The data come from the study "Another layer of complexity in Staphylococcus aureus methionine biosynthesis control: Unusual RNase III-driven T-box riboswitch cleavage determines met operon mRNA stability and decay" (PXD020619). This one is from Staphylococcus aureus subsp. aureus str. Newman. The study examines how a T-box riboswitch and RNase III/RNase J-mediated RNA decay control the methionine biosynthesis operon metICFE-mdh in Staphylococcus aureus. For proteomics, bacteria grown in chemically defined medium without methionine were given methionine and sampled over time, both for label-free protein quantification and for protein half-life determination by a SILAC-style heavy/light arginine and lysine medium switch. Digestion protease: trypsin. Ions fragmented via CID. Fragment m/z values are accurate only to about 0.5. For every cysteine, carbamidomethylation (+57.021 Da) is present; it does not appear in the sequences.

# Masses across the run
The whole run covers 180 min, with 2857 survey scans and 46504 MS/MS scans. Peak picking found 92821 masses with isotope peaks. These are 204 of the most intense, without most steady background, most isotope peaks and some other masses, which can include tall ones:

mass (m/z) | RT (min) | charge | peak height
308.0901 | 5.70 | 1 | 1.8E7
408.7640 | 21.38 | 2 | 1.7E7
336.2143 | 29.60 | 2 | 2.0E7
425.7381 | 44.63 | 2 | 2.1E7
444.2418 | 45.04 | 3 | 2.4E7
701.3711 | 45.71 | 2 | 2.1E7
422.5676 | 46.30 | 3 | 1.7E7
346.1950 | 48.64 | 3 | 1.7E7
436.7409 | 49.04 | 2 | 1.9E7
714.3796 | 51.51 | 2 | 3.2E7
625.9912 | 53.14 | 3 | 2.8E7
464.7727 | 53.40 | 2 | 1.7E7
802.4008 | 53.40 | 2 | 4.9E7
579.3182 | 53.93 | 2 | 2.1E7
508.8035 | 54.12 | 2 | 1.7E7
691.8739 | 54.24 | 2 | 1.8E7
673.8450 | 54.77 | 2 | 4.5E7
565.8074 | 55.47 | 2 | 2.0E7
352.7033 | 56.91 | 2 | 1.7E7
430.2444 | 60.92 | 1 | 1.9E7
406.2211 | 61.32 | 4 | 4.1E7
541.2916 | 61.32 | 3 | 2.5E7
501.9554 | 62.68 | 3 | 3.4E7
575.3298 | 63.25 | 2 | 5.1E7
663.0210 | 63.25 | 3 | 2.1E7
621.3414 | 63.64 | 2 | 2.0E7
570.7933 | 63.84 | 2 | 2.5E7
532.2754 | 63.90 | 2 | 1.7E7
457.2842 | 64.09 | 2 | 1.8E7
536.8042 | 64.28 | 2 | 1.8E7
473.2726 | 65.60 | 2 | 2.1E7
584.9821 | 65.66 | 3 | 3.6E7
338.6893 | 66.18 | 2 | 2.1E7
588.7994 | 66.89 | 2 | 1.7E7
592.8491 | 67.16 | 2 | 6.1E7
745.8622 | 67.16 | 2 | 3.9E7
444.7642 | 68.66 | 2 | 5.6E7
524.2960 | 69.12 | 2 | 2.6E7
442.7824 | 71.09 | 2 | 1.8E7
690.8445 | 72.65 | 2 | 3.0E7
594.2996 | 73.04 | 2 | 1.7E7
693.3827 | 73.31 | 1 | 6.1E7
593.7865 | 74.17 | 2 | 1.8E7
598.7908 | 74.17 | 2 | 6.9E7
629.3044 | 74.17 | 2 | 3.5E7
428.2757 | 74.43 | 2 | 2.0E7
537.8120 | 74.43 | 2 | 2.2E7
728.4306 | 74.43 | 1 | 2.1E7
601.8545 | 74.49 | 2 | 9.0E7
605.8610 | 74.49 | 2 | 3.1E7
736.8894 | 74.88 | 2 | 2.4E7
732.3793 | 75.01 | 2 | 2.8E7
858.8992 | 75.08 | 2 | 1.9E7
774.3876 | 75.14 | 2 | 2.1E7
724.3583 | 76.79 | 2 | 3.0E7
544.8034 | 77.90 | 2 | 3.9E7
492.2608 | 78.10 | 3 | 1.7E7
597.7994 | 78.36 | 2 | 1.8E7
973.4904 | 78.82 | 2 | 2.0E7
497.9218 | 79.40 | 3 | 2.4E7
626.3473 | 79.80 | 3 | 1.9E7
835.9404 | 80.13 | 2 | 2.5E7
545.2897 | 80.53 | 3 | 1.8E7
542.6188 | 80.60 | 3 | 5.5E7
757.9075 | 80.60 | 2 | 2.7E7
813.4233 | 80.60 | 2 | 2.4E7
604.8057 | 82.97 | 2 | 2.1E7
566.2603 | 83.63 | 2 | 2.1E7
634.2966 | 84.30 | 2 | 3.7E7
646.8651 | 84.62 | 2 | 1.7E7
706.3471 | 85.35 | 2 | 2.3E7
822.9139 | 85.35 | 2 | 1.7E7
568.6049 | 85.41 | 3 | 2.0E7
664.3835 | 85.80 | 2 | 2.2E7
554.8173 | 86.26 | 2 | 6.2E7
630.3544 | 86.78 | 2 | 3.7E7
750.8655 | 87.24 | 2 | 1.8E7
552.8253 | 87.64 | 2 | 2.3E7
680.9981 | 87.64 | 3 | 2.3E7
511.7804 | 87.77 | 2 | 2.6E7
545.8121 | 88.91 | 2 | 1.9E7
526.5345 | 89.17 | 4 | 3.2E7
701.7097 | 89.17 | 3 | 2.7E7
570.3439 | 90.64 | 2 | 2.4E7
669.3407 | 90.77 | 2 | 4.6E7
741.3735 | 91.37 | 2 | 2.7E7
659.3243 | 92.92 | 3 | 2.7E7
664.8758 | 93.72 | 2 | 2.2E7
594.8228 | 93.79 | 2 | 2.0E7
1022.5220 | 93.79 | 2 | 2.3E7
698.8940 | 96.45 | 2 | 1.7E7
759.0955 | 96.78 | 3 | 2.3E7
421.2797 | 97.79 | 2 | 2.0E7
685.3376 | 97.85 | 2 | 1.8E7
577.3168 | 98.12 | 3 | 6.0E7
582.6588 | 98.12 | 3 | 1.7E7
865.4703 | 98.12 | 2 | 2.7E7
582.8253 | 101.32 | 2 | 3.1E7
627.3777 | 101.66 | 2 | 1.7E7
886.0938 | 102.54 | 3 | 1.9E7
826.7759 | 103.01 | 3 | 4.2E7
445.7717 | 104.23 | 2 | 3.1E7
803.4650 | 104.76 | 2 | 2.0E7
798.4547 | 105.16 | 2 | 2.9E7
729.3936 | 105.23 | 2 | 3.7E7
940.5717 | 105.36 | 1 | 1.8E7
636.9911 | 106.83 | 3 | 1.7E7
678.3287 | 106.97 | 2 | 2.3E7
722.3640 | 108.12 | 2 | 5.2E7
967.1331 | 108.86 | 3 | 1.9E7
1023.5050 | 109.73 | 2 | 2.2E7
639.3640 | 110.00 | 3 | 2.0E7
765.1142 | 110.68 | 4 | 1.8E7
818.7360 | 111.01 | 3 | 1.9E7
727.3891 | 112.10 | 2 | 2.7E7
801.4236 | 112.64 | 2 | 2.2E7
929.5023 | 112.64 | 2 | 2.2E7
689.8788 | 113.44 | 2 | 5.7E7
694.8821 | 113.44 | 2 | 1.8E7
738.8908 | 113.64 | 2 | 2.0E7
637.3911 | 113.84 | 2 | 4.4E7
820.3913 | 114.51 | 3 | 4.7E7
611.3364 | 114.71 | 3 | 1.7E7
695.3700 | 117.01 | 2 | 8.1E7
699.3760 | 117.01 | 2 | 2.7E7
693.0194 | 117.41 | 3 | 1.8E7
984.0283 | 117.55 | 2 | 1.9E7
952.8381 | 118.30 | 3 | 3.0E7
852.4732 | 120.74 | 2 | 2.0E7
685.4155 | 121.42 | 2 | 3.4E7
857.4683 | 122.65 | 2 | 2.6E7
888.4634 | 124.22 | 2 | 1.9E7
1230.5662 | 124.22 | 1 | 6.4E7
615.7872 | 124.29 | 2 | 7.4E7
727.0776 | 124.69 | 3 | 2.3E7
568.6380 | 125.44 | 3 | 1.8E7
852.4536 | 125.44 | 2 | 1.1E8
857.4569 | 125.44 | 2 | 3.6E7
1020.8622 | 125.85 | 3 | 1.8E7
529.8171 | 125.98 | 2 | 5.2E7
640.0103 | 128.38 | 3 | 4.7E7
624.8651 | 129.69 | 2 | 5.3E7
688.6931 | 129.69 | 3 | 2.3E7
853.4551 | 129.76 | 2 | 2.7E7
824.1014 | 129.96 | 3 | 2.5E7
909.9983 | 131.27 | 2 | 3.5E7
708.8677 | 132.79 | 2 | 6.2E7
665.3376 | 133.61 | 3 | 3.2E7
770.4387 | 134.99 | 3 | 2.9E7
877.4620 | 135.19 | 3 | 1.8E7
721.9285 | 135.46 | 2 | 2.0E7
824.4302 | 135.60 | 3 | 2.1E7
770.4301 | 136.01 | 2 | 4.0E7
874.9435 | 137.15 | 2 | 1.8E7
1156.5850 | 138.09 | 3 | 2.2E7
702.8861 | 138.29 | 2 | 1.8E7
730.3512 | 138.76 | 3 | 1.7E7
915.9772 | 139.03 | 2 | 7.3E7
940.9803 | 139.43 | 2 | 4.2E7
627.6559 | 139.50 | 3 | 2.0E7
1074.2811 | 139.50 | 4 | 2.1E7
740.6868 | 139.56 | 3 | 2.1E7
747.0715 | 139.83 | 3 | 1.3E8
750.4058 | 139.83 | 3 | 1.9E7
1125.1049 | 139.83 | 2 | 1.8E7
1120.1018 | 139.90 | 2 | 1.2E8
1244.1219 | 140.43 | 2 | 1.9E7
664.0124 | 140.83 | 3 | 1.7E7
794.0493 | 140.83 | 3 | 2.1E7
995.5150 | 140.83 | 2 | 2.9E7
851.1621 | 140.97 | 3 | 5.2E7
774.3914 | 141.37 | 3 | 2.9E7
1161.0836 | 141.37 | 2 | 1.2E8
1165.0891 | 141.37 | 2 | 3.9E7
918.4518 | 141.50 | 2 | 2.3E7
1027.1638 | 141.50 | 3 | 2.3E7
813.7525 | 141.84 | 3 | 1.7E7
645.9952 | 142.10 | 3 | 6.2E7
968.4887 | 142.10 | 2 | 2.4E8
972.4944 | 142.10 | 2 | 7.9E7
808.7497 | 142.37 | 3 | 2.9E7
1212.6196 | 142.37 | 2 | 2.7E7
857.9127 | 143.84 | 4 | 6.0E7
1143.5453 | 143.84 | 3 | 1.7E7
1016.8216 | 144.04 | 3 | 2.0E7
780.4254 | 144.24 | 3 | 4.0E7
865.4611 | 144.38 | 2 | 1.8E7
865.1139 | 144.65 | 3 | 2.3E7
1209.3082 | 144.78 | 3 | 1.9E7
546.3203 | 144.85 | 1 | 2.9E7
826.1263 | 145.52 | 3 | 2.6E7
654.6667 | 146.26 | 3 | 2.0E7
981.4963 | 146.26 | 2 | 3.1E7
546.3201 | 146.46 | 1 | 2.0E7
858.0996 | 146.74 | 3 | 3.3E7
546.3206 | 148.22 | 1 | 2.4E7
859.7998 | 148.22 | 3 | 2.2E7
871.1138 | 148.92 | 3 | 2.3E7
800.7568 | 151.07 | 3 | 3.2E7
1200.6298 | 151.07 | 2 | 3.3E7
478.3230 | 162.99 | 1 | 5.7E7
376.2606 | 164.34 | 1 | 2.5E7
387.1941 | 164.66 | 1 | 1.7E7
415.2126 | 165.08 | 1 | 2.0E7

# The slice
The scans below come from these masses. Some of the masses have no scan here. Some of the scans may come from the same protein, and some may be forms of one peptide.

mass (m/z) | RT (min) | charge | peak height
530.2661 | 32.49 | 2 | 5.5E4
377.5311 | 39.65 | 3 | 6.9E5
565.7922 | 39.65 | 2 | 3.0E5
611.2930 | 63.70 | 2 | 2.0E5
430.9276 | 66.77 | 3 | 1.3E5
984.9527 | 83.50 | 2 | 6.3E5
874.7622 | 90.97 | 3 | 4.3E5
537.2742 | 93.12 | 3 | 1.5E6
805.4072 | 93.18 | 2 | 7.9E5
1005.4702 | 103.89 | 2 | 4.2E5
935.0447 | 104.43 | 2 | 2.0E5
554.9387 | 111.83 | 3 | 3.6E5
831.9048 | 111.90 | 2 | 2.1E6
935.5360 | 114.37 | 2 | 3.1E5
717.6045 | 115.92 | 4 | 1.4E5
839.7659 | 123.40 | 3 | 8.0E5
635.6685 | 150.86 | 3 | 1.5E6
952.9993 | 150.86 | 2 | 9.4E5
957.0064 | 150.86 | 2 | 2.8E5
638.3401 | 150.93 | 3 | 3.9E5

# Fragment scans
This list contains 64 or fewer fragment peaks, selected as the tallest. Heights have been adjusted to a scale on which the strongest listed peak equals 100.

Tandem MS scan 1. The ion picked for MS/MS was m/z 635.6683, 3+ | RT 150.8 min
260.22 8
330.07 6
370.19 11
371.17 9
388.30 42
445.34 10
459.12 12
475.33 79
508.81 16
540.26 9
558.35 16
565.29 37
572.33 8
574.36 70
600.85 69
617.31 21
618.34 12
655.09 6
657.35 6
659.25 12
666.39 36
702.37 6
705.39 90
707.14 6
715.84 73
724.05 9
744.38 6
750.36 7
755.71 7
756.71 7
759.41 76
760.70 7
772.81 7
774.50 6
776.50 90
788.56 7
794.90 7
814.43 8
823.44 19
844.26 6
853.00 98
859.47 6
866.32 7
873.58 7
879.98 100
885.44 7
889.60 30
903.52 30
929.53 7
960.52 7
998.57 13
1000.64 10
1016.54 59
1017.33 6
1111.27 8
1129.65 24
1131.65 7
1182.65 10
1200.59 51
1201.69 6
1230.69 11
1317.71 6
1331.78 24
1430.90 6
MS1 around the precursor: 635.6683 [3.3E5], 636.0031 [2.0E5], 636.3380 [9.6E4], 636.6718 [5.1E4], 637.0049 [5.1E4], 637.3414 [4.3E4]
Identified fragments: b16(2+) = 879.98, y15(2+) = 853.00, y7 = 776.50, y6 = 705.39, y4 = 475.33, b14(2+) = 759.41, b13(2+) = 715.84, y5 = 574.36, b11(2+) = 600.85, b9 = 1016.54, b11 = 1200.59, y3 = 388.30, b10(2+) = 565.29, b12(2+) = 666.39, b8 = 903.52, y8 = 889.60, b12 = 1331.78, b10 = 1129.65, b15(2+) = 823.44, b5 = 558.35, b9(2+) = 508.81, b9-H2O = 998.57, b4 = 459.12, b6 = 659.25, b11-H2O = 1182.65, y8(2+) = 445.34, y13(2+) = 724.05, b5-H2O = 540.26, b15-H2O(2+) = 814.43, y2 = 260.22, y10 = 1131.65, b14-H2O(2+) = 750.36, b8-H2O = 885.44, y14(2+) = 788.56, b12-H2O(2+) = 657.35, b13 = 1430.90, b7 = 774.50, b11 iso1 = 1201.69, b13-H2O(2+) = 707.14
Best hit: SIEEVTDEILAMVSQIK [0.99]

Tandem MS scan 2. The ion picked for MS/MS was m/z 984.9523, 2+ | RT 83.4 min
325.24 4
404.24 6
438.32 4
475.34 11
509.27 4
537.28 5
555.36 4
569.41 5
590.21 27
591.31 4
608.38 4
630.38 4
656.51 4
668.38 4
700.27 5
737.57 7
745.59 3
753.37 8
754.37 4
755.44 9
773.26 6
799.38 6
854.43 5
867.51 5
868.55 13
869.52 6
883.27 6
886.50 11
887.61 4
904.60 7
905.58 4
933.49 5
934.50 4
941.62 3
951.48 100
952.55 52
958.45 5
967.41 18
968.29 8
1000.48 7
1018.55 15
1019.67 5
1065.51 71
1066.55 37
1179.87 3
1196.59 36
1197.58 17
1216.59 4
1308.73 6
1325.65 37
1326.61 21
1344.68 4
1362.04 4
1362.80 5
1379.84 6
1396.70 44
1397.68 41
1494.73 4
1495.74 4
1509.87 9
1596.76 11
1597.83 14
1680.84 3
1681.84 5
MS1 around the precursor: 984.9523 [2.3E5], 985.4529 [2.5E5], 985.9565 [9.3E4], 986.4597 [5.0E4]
Identified fragments: y8 = 951.48, y9 = 1065.51, y8 iso1 = 952.55, y12 = 1396.70, y12 iso1 = 1397.68, y9 iso1 = 1066.55, y11 = 1325.65, y10 = 1196.59, y5 = 590.21, y11 iso1 = 1326.61, y10 iso1 = 1197.58, b10 = 1018.55, y14 iso1 = 1597.83, y14 = 1596.76, b9-H2O = 886.50, y4 = 475.34, b8-H2O = 755.44, y13 = 1509.87, y6 = 753.37, b10-H2O = 1000.48, b9 = 904.60, y3 = 404.24, b13 = 1379.84, b10 iso1 = 1019.67, b13-NH3 = 1362.80, y8-H2O = 933.49, y7 = 854.43, b9-H2O iso1 = 887.61, b14 iso1 = 1495.74, b14 = 1494.73, y6 iso1 = 754.37, b6-H2O = 555.36, b9 iso1 = 905.58, b12 = 1216.59, y5 iso1 = 591.31, a8 = 745.59, b16 = 1680.84
Best hit: VSSVSIAEMNPTYDADNR [0.99]

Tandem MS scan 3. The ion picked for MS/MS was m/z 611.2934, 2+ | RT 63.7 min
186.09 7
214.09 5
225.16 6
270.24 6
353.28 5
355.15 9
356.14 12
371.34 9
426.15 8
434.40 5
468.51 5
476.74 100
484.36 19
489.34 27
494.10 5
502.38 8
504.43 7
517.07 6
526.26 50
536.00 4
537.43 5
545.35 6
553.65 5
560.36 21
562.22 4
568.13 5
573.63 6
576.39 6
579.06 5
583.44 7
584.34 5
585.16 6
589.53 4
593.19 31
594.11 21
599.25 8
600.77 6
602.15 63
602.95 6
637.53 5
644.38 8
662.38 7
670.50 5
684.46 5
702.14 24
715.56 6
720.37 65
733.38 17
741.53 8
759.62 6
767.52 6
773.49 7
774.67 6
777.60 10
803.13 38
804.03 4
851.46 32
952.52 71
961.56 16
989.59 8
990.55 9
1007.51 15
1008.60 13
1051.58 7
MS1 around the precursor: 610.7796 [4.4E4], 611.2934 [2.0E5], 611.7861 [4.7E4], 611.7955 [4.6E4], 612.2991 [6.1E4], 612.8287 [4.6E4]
Identified fragments: y9(2+) = 476.74, y9 = 952.52, y7 = 720.37, p-H2O(2+) = 602.15, y10(2+) = 526.26, y8 = 851.46, y5 = 489.34, y6 = 560.36, b5-H2O = 484.36, b7 = 733.38, b9 = 961.56, a10 = 990.55, b4 = 371.34, b5 = 502.38, b6-H2O = 644.38, y10 = 1051.58, b6 = 662.38, b3 = 270.24, b4-H2O = 353.28
Best hit: GIVTMCAPMGGK [0.99]

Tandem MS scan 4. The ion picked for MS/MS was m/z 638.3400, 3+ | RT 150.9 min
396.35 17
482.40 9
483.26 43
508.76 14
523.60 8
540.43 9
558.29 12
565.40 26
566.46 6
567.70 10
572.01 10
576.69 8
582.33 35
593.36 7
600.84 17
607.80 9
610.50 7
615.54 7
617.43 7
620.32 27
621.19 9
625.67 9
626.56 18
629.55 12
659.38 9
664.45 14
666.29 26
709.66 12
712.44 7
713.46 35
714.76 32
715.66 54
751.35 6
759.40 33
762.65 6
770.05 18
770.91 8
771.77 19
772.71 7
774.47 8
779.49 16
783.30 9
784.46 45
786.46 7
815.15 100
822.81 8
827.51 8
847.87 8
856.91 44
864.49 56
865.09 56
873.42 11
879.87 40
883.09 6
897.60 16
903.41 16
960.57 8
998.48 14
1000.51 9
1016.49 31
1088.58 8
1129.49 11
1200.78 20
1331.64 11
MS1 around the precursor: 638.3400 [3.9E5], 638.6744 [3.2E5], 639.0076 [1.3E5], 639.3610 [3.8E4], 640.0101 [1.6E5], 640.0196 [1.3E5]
Relative to scan 1, the neutral mass is about 8.02 Da heavier. The peaks in common include scan 1's b9(2+), b10, b11(2+), b12, b12(2+), b13(2+), b14(2+) and b16(2+). Moved by the same mass: scan 1's y3 to 396.35, y4 to 483.26, y5 to 582.33, y6 to 713.46, y7 to 784.46.
Identified fragments: b13(2+) = 715.66, y7 = 784.46, y15(2+) = 856.91, y4 = 483.26, b16(2+) = 879.87, y5 = 582.33, y6 = 713.46, b14(2+) = 759.40, b9 = 1016.49, b10(2+) or y5-NH3 = 565.40, b12(2+) = 666.29, y3 = 396.35, b11(2+) = 600.84, y8 = 897.60, b8 = 903.41, b9(2+) = 508.76, b9-H2O = 998.48, b5 = 558.29, b10 = 1129.49, b12 = 1331.64, b6 = 659.38, b7 = 774.47
Best hit: SIEEVTDEILAMVSQIK(+8.01) [0.99]

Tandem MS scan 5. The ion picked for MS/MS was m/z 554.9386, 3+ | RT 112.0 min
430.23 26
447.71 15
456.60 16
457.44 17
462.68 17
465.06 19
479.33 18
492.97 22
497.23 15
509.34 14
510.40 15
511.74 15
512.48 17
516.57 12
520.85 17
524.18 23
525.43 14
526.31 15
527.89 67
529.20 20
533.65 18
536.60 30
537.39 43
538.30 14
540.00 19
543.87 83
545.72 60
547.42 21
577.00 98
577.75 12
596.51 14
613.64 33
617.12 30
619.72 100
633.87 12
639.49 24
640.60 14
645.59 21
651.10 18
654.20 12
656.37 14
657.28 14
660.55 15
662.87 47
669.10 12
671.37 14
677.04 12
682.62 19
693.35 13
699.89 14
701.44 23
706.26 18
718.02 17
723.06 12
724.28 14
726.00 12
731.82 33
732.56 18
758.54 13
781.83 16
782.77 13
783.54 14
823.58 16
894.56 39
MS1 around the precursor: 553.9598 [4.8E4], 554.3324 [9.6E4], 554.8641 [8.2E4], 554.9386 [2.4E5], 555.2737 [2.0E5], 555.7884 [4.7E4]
Identified fragments: b10(2+) = 617.12, y4 = 430.23, y5 = 529.20, y11(2+) = 651.10, y8(2+) = 479.33, y12(2+) = 732.56, b6 = 706.26, b13(2+) = 758.54
Best hit: QAYEDVIEWVGPKE [0.90]

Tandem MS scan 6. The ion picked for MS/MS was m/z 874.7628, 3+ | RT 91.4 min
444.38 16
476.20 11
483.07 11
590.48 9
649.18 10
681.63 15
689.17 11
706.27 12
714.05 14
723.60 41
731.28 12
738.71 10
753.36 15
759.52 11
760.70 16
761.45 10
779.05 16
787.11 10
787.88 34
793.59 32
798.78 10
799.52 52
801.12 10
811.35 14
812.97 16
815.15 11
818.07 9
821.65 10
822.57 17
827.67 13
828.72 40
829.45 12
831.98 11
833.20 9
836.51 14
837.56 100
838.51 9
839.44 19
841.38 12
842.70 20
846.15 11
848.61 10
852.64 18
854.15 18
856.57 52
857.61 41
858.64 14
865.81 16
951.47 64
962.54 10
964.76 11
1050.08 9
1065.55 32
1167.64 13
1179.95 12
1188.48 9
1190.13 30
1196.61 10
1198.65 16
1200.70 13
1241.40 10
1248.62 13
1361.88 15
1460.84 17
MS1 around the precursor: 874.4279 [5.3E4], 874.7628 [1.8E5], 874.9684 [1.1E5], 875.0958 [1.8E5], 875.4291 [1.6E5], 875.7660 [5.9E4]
Against scan 2, the neutral mass is about 653.38 Da heavier. Recurring here: scan 2's y5, y6, y8, y9 and y10.
Identified fragments: y8 = 951.47, y9 = 1065.55, b8-H2O = 822.57, y22(2+) = 1198.65, y6 = 753.36, b16(2+) or y7-H2O = 836.51, b14(2+) = 714.05, b22(2+) = 1167.64, b16-H2O(2+) = 827.67, y8(2+) = 476.20, y10 = 1196.61, y14(2+) = 798.78, y15(2+) = 848.61, y5 = 590.48
Best hit: IIPSDKVSSVSIAEMNPTYDADNR [0.90]

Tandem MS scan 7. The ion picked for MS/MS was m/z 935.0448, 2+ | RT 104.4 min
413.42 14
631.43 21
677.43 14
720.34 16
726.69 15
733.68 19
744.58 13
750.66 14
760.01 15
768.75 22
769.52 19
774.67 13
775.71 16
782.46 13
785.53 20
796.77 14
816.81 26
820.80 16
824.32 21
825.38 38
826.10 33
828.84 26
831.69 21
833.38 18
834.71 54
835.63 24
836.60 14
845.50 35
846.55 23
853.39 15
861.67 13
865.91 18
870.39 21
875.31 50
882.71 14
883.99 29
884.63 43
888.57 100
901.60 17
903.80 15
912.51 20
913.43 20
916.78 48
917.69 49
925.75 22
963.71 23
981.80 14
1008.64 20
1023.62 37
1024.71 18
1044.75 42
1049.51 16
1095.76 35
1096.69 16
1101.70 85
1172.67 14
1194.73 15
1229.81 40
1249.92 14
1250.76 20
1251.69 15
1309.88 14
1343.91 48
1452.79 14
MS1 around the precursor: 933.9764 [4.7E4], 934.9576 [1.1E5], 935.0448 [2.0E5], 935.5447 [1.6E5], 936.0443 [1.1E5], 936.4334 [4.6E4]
Identified fragments: y9 = 888.57, y12 = 1101.70, y15 = 1343.91, y11 = 1044.75, y14 = 1229.81, b9 = 825.38, b11-H2O = 963.71, y6 = 631.43, y8 = 831.69, y17(2+) = 785.53, b4 = 413.42, b10 or y19-H2O(2+) = 882.71, y13 = 1172.67, b15 = 1309.88, b11 = 981.80, y7 = 744.58
Best hit: SVLIINGAGGVGSIATQIAK [0.99]

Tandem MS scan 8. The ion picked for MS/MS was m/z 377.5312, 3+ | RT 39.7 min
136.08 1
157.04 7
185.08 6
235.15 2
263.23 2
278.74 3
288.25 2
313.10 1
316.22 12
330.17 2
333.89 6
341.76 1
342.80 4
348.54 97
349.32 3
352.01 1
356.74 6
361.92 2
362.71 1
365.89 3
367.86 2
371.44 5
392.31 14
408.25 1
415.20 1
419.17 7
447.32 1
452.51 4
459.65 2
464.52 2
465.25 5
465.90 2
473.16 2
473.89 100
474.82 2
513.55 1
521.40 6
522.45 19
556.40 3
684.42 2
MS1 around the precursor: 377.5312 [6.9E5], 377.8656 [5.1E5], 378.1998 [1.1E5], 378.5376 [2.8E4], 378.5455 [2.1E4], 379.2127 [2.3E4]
Identified fragments: y7(2+) = 473.89, y8(2+) = 522.45, y6(2+) = 392.31, y7(3+) = 316.22, y3 = 419.17, b2 = 185.08, b6(2+) = 356.74, y5(2+) = 342.80, y4 = 556.40, y4(2+) = 278.74, b3-H2O = 330.17, y5 = 684.42
Best hit: SPYVQHMLR [0.99]

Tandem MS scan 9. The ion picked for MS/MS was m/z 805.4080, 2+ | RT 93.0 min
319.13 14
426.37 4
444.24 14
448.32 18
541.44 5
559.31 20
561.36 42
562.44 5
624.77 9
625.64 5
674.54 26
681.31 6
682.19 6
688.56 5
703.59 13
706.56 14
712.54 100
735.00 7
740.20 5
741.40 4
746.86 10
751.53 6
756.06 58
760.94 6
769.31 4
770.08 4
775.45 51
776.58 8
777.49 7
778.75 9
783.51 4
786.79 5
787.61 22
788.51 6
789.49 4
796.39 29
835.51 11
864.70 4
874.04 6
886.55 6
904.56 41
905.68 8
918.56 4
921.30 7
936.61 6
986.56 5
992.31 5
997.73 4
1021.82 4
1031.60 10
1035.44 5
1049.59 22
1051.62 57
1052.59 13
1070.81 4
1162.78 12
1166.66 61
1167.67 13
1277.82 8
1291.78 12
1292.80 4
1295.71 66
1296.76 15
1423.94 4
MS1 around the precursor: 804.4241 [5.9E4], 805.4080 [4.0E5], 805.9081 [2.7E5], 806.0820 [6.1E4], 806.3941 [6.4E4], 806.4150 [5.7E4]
Identified fragments: y12(2+) = 712.54, y11 = 1295.71, y10 = 1166.66, y13(2+) = 756.06, y9 = 1051.62, y7 = 775.45, y5 = 561.36, y8 = 904.56, p-H2O(2+) = 796.39, y6 = 674.54, b9 = 1049.59, b5 = 559.31, y4 = 448.32, y11 iso1 = 1296.76, b6 = 706.56, y3 = 319.13, b4 = 444.24, y12-H2O(2+) = 703.59, y10 iso1 = 1167.67, y9 iso1 = 1052.59, b11 = 1291.78, b10 = 1162.78, b7 = 835.51, b9-H2O = 1031.60, y8 iso1 = 905.68, y7 iso1 = 776.58, y11-H2O = 1277.82, b8 = 936.61, y8-H2O = 886.55, b5-H2O = 541.44, y5 iso1 = 562.44, b6-H2O = 688.56, b8-H2O = 918.56, y12 = 1423.94, b4-H2O = 426.37, b11 iso1 = 1292.80
Best hit: VSKEDFETILESGR [0.99]

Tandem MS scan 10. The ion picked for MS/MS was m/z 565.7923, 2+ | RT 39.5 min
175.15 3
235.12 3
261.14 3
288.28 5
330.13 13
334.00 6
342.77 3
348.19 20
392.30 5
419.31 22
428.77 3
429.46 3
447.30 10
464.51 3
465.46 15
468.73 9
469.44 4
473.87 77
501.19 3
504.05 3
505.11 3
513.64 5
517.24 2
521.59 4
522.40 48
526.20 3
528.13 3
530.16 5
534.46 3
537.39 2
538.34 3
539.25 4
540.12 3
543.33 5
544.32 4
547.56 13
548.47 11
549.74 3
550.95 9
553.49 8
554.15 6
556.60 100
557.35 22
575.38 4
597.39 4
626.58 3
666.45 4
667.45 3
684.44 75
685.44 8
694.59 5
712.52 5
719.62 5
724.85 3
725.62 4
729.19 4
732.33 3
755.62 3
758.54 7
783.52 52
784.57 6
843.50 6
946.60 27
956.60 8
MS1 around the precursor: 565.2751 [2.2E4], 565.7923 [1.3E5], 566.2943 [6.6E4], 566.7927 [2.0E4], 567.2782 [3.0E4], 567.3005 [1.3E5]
The same neutral mass as scan 8, in a different charge state and at about the same time. Recurring here: scan 8's y3, y5, y5(2+), y6(2+), y7(2+) and y8(2+).
Identified fragments: y7(2+) = 473.87, y5 = 684.44, y6 = 783.52, y8(2+) = 522.40, y7 = 946.60, y3 = 419.31, b3 = 348.19, b3-H2O = 330.13, b4 = 447.30, b8 = 956.60, y5 iso1 = 685.44, b7 = 843.50, y6 iso1 = 784.57, b6 = 712.52, y6(2+) = 392.30, y2 = 288.28, y5-H2O = 666.45, b5 = 575.38, y1 = 175.15, y4-H2O = 538.34, y5(2+) = 342.77
Best hit: SPYVQHMLR [0.99]

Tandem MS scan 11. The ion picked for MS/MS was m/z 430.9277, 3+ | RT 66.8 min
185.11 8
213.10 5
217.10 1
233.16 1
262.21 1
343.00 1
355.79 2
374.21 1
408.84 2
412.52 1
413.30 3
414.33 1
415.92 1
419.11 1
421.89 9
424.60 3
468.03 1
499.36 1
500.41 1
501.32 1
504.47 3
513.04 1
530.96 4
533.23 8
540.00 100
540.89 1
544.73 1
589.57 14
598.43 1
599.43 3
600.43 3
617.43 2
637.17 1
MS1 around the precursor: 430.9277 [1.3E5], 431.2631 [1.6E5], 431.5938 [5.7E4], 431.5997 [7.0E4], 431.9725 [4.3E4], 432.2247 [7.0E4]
Identified fragments: y9(2+) = 540.00, y10(2+) = 589.57, a2 = 185.11, b2 = 213.10, y9-H2O(2+) = 530.96, y8(2+) = 504.47
Best hit: LVANLVHHFLK [0.90]

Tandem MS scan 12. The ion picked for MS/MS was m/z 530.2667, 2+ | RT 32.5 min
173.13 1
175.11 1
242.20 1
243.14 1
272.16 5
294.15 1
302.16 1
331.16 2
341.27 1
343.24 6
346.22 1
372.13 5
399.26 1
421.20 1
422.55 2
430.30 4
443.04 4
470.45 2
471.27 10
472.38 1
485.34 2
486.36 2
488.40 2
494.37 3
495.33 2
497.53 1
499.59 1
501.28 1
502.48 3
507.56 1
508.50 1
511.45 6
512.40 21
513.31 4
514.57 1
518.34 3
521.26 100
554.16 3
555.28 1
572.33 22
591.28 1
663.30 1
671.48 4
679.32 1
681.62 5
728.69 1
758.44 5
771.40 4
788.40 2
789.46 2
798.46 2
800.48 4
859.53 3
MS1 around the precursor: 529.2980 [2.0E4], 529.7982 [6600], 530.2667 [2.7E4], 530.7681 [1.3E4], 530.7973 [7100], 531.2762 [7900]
Identified fragments: p-H2O(2+) = 521.26, y5 = 572.33, y4 = 471.27, y3 = 343.24, b3-NH3 = 372.13, y2 = 272.16, y6 = 671.48, b7-NH3 = 771.40, y7 = 800.48, y4 iso1 = 472.38
Best hit: QMEVTQAPR [0.99]

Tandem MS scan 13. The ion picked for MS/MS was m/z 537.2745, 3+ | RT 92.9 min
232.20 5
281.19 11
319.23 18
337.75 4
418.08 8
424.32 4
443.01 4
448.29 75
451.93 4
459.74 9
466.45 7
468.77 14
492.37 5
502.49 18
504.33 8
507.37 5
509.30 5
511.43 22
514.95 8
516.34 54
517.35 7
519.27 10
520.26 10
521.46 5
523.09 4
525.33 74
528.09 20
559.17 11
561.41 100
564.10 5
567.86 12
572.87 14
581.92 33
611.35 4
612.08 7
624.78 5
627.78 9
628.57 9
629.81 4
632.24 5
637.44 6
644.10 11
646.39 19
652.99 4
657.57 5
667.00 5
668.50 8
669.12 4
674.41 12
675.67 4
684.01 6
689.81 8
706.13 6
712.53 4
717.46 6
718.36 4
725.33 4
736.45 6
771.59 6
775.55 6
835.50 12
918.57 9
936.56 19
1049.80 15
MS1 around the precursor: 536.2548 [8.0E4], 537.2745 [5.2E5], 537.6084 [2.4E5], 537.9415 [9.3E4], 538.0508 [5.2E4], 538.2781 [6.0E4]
Same neutral mass as scan 9, at another charge and at about the same time. Recurring here: that scan's b7, b8, y3, y4, y5, y6, y7 and y12(2+).
Identified fragments: y5 = 561.41, y4 = 448.29, b9(2+) = 525.33, b9-H2O(2+) = 516.34, b10(2+) = 581.92, b11(2+) = 646.39, b8 = 936.56, y3 = 319.23, b10-H2O(2+) = 572.87, b8(2+) = 468.77, y6 = 674.41, b7 = 835.50, y5(2+) = 281.19, b8-H2O(2+) = 459.74, b12(2+) = 689.81, y7 = 775.55, b11-H2O(2+) = 637.44, y2 = 232.20, y12(2+) = 712.53, y6(2+) = 337.75
Best hit: VSKEDFETILESGR [0.99]

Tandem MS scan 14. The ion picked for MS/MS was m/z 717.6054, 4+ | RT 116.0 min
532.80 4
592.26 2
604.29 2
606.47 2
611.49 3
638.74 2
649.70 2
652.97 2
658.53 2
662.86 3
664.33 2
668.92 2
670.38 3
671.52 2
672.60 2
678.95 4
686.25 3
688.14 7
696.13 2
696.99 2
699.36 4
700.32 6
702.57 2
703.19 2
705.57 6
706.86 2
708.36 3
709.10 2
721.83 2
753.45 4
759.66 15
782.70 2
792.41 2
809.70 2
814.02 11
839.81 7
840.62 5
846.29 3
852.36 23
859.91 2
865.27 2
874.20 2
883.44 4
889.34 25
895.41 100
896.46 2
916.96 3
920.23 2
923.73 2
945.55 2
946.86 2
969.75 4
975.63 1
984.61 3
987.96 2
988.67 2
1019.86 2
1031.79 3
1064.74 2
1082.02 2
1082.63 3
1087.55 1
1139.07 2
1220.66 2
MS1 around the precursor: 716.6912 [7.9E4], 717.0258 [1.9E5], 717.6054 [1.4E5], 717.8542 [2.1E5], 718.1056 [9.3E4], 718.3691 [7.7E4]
Identified fragments: y23(3+) = 895.41, b15(2+) or y23-H2O(3+) = 889.34, y22(3+) = 852.36, y21(3+) = 814.02, y6 = 686.25, y14(2+) = 792.41
Best hit: AIEDYLTSEVYHLDKDTTSQINSPK [0.99]

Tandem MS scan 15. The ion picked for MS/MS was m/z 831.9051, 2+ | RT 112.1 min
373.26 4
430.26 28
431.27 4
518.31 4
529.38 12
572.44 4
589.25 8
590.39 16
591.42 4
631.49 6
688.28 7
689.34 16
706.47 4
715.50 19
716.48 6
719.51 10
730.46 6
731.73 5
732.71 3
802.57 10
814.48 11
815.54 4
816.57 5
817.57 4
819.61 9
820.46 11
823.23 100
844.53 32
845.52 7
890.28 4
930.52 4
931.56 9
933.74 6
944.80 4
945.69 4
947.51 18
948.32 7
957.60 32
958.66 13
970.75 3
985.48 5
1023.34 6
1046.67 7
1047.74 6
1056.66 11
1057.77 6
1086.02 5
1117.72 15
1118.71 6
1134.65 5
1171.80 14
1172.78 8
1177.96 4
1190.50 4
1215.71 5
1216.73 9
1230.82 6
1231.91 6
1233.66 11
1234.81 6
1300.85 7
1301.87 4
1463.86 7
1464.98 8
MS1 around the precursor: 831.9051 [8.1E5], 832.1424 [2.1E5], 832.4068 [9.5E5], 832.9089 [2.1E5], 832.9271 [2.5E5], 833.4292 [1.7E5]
The same neutral mass as scan 5, at another charge and at about the same time. The peaks in common include that scan's b6, y4 and y5.
Identified fragments: p-H2O(2+) = 823.23, y7 = 844.53, y8 = 957.60, y4 = 430.26, y6 = 715.50, b6-NH3 = 689.34, b5-NH3 = 590.39, y10 = 1171.80, y8 iso1 = 958.66, y5 = 529.38, b10 = 1233.66, y9 = 1056.66, b10-NH3 = 1216.73, b8-NH3 = 931.56, b7 = 819.61, y10 iso1 = 1172.78, b5-H2O = 589.25, y12 iso1 = 1464.98, y11 = 1300.85, y7 iso1 = 845.52, y12 = 1463.86, b10 iso1 = 1234.81, y6 iso1 = 716.48, y9 iso1 = 1057.77, b9 = 1134.65, b10-H2O = 1215.71, b5-NH3 iso1 = 591.42, b6 = 706.47, y11 iso1 = 1301.87, b8-H2O = 930.52, y3 = 373.26, y4 iso1 = 431.27
Best hit: QAYEDVIEWVGPKE [0.99]

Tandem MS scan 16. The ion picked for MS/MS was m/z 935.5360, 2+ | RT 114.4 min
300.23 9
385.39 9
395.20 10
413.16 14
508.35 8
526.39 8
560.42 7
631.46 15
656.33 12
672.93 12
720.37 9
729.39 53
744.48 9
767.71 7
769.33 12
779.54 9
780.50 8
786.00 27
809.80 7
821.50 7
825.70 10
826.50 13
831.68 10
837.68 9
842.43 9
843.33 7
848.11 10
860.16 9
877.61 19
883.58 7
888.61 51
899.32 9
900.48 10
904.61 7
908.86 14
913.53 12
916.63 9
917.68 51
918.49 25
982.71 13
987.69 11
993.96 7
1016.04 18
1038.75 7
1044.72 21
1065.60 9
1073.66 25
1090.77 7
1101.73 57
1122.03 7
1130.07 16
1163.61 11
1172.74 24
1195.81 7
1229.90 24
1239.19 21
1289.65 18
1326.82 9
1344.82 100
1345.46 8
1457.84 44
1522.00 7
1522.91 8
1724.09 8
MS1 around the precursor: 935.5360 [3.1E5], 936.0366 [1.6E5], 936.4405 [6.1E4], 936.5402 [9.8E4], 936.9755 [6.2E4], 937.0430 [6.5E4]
Against scan 7, this peptide measures about 0.98 Da heavier. Shared peaks include scan 7's y7, y8, y9, y11, y12, y13, y14 and y17(2+).
Identified fragments: y15 = 1344.82, y12 = 1101.73, y16(2+) = 729.39, y9 = 888.61, y16 = 1457.84, y17(2+) = 786.00, y13 = 1172.74, y14 = 1229.90, y11 = 1044.72, y6 = 631.46, b11 = 982.71, b9 = 826.50, y15(2+) = 672.93, y10 = 987.69, y8 = 831.68, b4-H2O = 395.20, a4 = 385.39, y7 = 744.48, b3 = 300.23, y15-H2O = 1326.82, b19 = 1724.09, b17-NH3 = 1522.91, b5-H2O = 508.35, b5 = 526.39, b17-H2O = 1522.00, b10 = 883.58, y5 = 560.42
Best hit: SVLIIN(+0.98)GAGGVGSIATQIAK [0.99]

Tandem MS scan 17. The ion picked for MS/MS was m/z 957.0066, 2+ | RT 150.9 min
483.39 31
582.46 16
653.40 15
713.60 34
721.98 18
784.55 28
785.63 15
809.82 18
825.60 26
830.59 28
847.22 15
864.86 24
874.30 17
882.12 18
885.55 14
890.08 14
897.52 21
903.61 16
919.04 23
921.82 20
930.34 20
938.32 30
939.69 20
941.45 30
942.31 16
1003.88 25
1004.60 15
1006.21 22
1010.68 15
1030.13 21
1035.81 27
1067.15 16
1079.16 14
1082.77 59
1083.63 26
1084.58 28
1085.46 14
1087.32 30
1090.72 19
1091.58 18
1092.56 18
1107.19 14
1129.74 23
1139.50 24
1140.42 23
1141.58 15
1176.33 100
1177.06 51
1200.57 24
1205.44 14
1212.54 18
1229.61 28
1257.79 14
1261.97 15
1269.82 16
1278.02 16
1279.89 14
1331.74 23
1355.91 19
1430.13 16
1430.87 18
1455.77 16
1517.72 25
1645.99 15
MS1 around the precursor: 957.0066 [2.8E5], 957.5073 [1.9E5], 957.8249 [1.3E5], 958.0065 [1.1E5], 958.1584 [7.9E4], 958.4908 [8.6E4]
Same neutral mass as scan 4, in a different charge state and at about the same time. Shared peaks include that scan's b8, b10, b12, y4, y5, y6, y7 and y8.
Identified fragments: y6 = 713.60, y4 = 483.39, y7 = 784.55, b14 = 1517.72, b11 = 1200.57, b10 = 1129.74, b12 = 1331.74, y8 = 897.52, y12 = 1355.91, b13 = 1430.87, y5 = 582.46, b8 = 903.61, y9 = 1010.68, y7 iso1 = 785.63, b15 = 1645.99, b8-H2O = 885.55
Best hit: SIEEVTDEILAMVSQIK(+8.01) [0.99]

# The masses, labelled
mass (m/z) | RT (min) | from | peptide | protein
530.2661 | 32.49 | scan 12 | QMEVTQAPR | Zinc-type alcohol dehydrogenase-like protein (A0A0H3K9W7)
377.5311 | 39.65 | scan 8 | SPYVQHMLR | SAV2523
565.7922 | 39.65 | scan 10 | SPYVQHMLR | SAV2523
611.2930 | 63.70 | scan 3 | GIVTMCAPMGGK | Carboxylesterase (A0A0H3K7L4)
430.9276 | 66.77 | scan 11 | LVANLVHHFLK | hutG
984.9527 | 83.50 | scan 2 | VSSVSIAEMNPTYDADNR | hutG
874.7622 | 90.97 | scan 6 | IIPSDKVSSVSIAEMNPTYDADNR | hutG
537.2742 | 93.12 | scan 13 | VSKEDFETILESGR | SAV2523
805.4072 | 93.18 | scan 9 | VSKEDFETILESGR | SAV2523
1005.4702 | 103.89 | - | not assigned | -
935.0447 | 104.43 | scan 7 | SVLIINGAGGVGSIATQIAK | Zinc-type alcohol dehydrogenase-like protein (A0A0H3K9W7)
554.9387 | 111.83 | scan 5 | QAYEDVIEWVGPKE | SAV2523
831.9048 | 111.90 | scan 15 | QAYEDVIEWVGPKE | SAV2523
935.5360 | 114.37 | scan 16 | SVLIIN(+0.98)GAGGVGSIATQIAK | Zinc-type alcohol dehydrogenase-like protein (A0A0H3K9W7)
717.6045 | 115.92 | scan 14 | AIEDYLTSEVYHLDKDTTSQINSPK | a variant or close relative of pgcA
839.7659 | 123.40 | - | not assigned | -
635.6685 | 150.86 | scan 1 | SIEEVTDEILAMVSQIK | cmk
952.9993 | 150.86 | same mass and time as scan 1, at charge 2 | SIEEVTDEILAMVSQIK | cmk
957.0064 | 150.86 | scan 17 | SIEEVTDEILAMVSQIK(+8.01) | cmk
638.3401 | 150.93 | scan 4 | SIEEVTDEILAMVSQIK(+8.01) | cmk

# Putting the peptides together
- Scans 2, 6 and 11: 3 peptides of Formimidoylglutamase (hutG, A6QJH5). These scans cover residues 274-297 and 301-311 of its 311 residues.
- Scans 5, 8, 9, 10, 13 and 15: 3 peptides of Putative NAD(P)H nitroreductase SAV2523 (SAV2523, Q99RB2). These scans cover residues 27-40, 95-103 and 210-223 of its 223 residues.
- Scans 7, 12 and 16: 2 peptides of Zinc-type alcohol dehydrogenase-like protein (NWMN_2090, A0A0H3K9W7). These scans cover residues 51-59 and 151-170 of its 333 residues.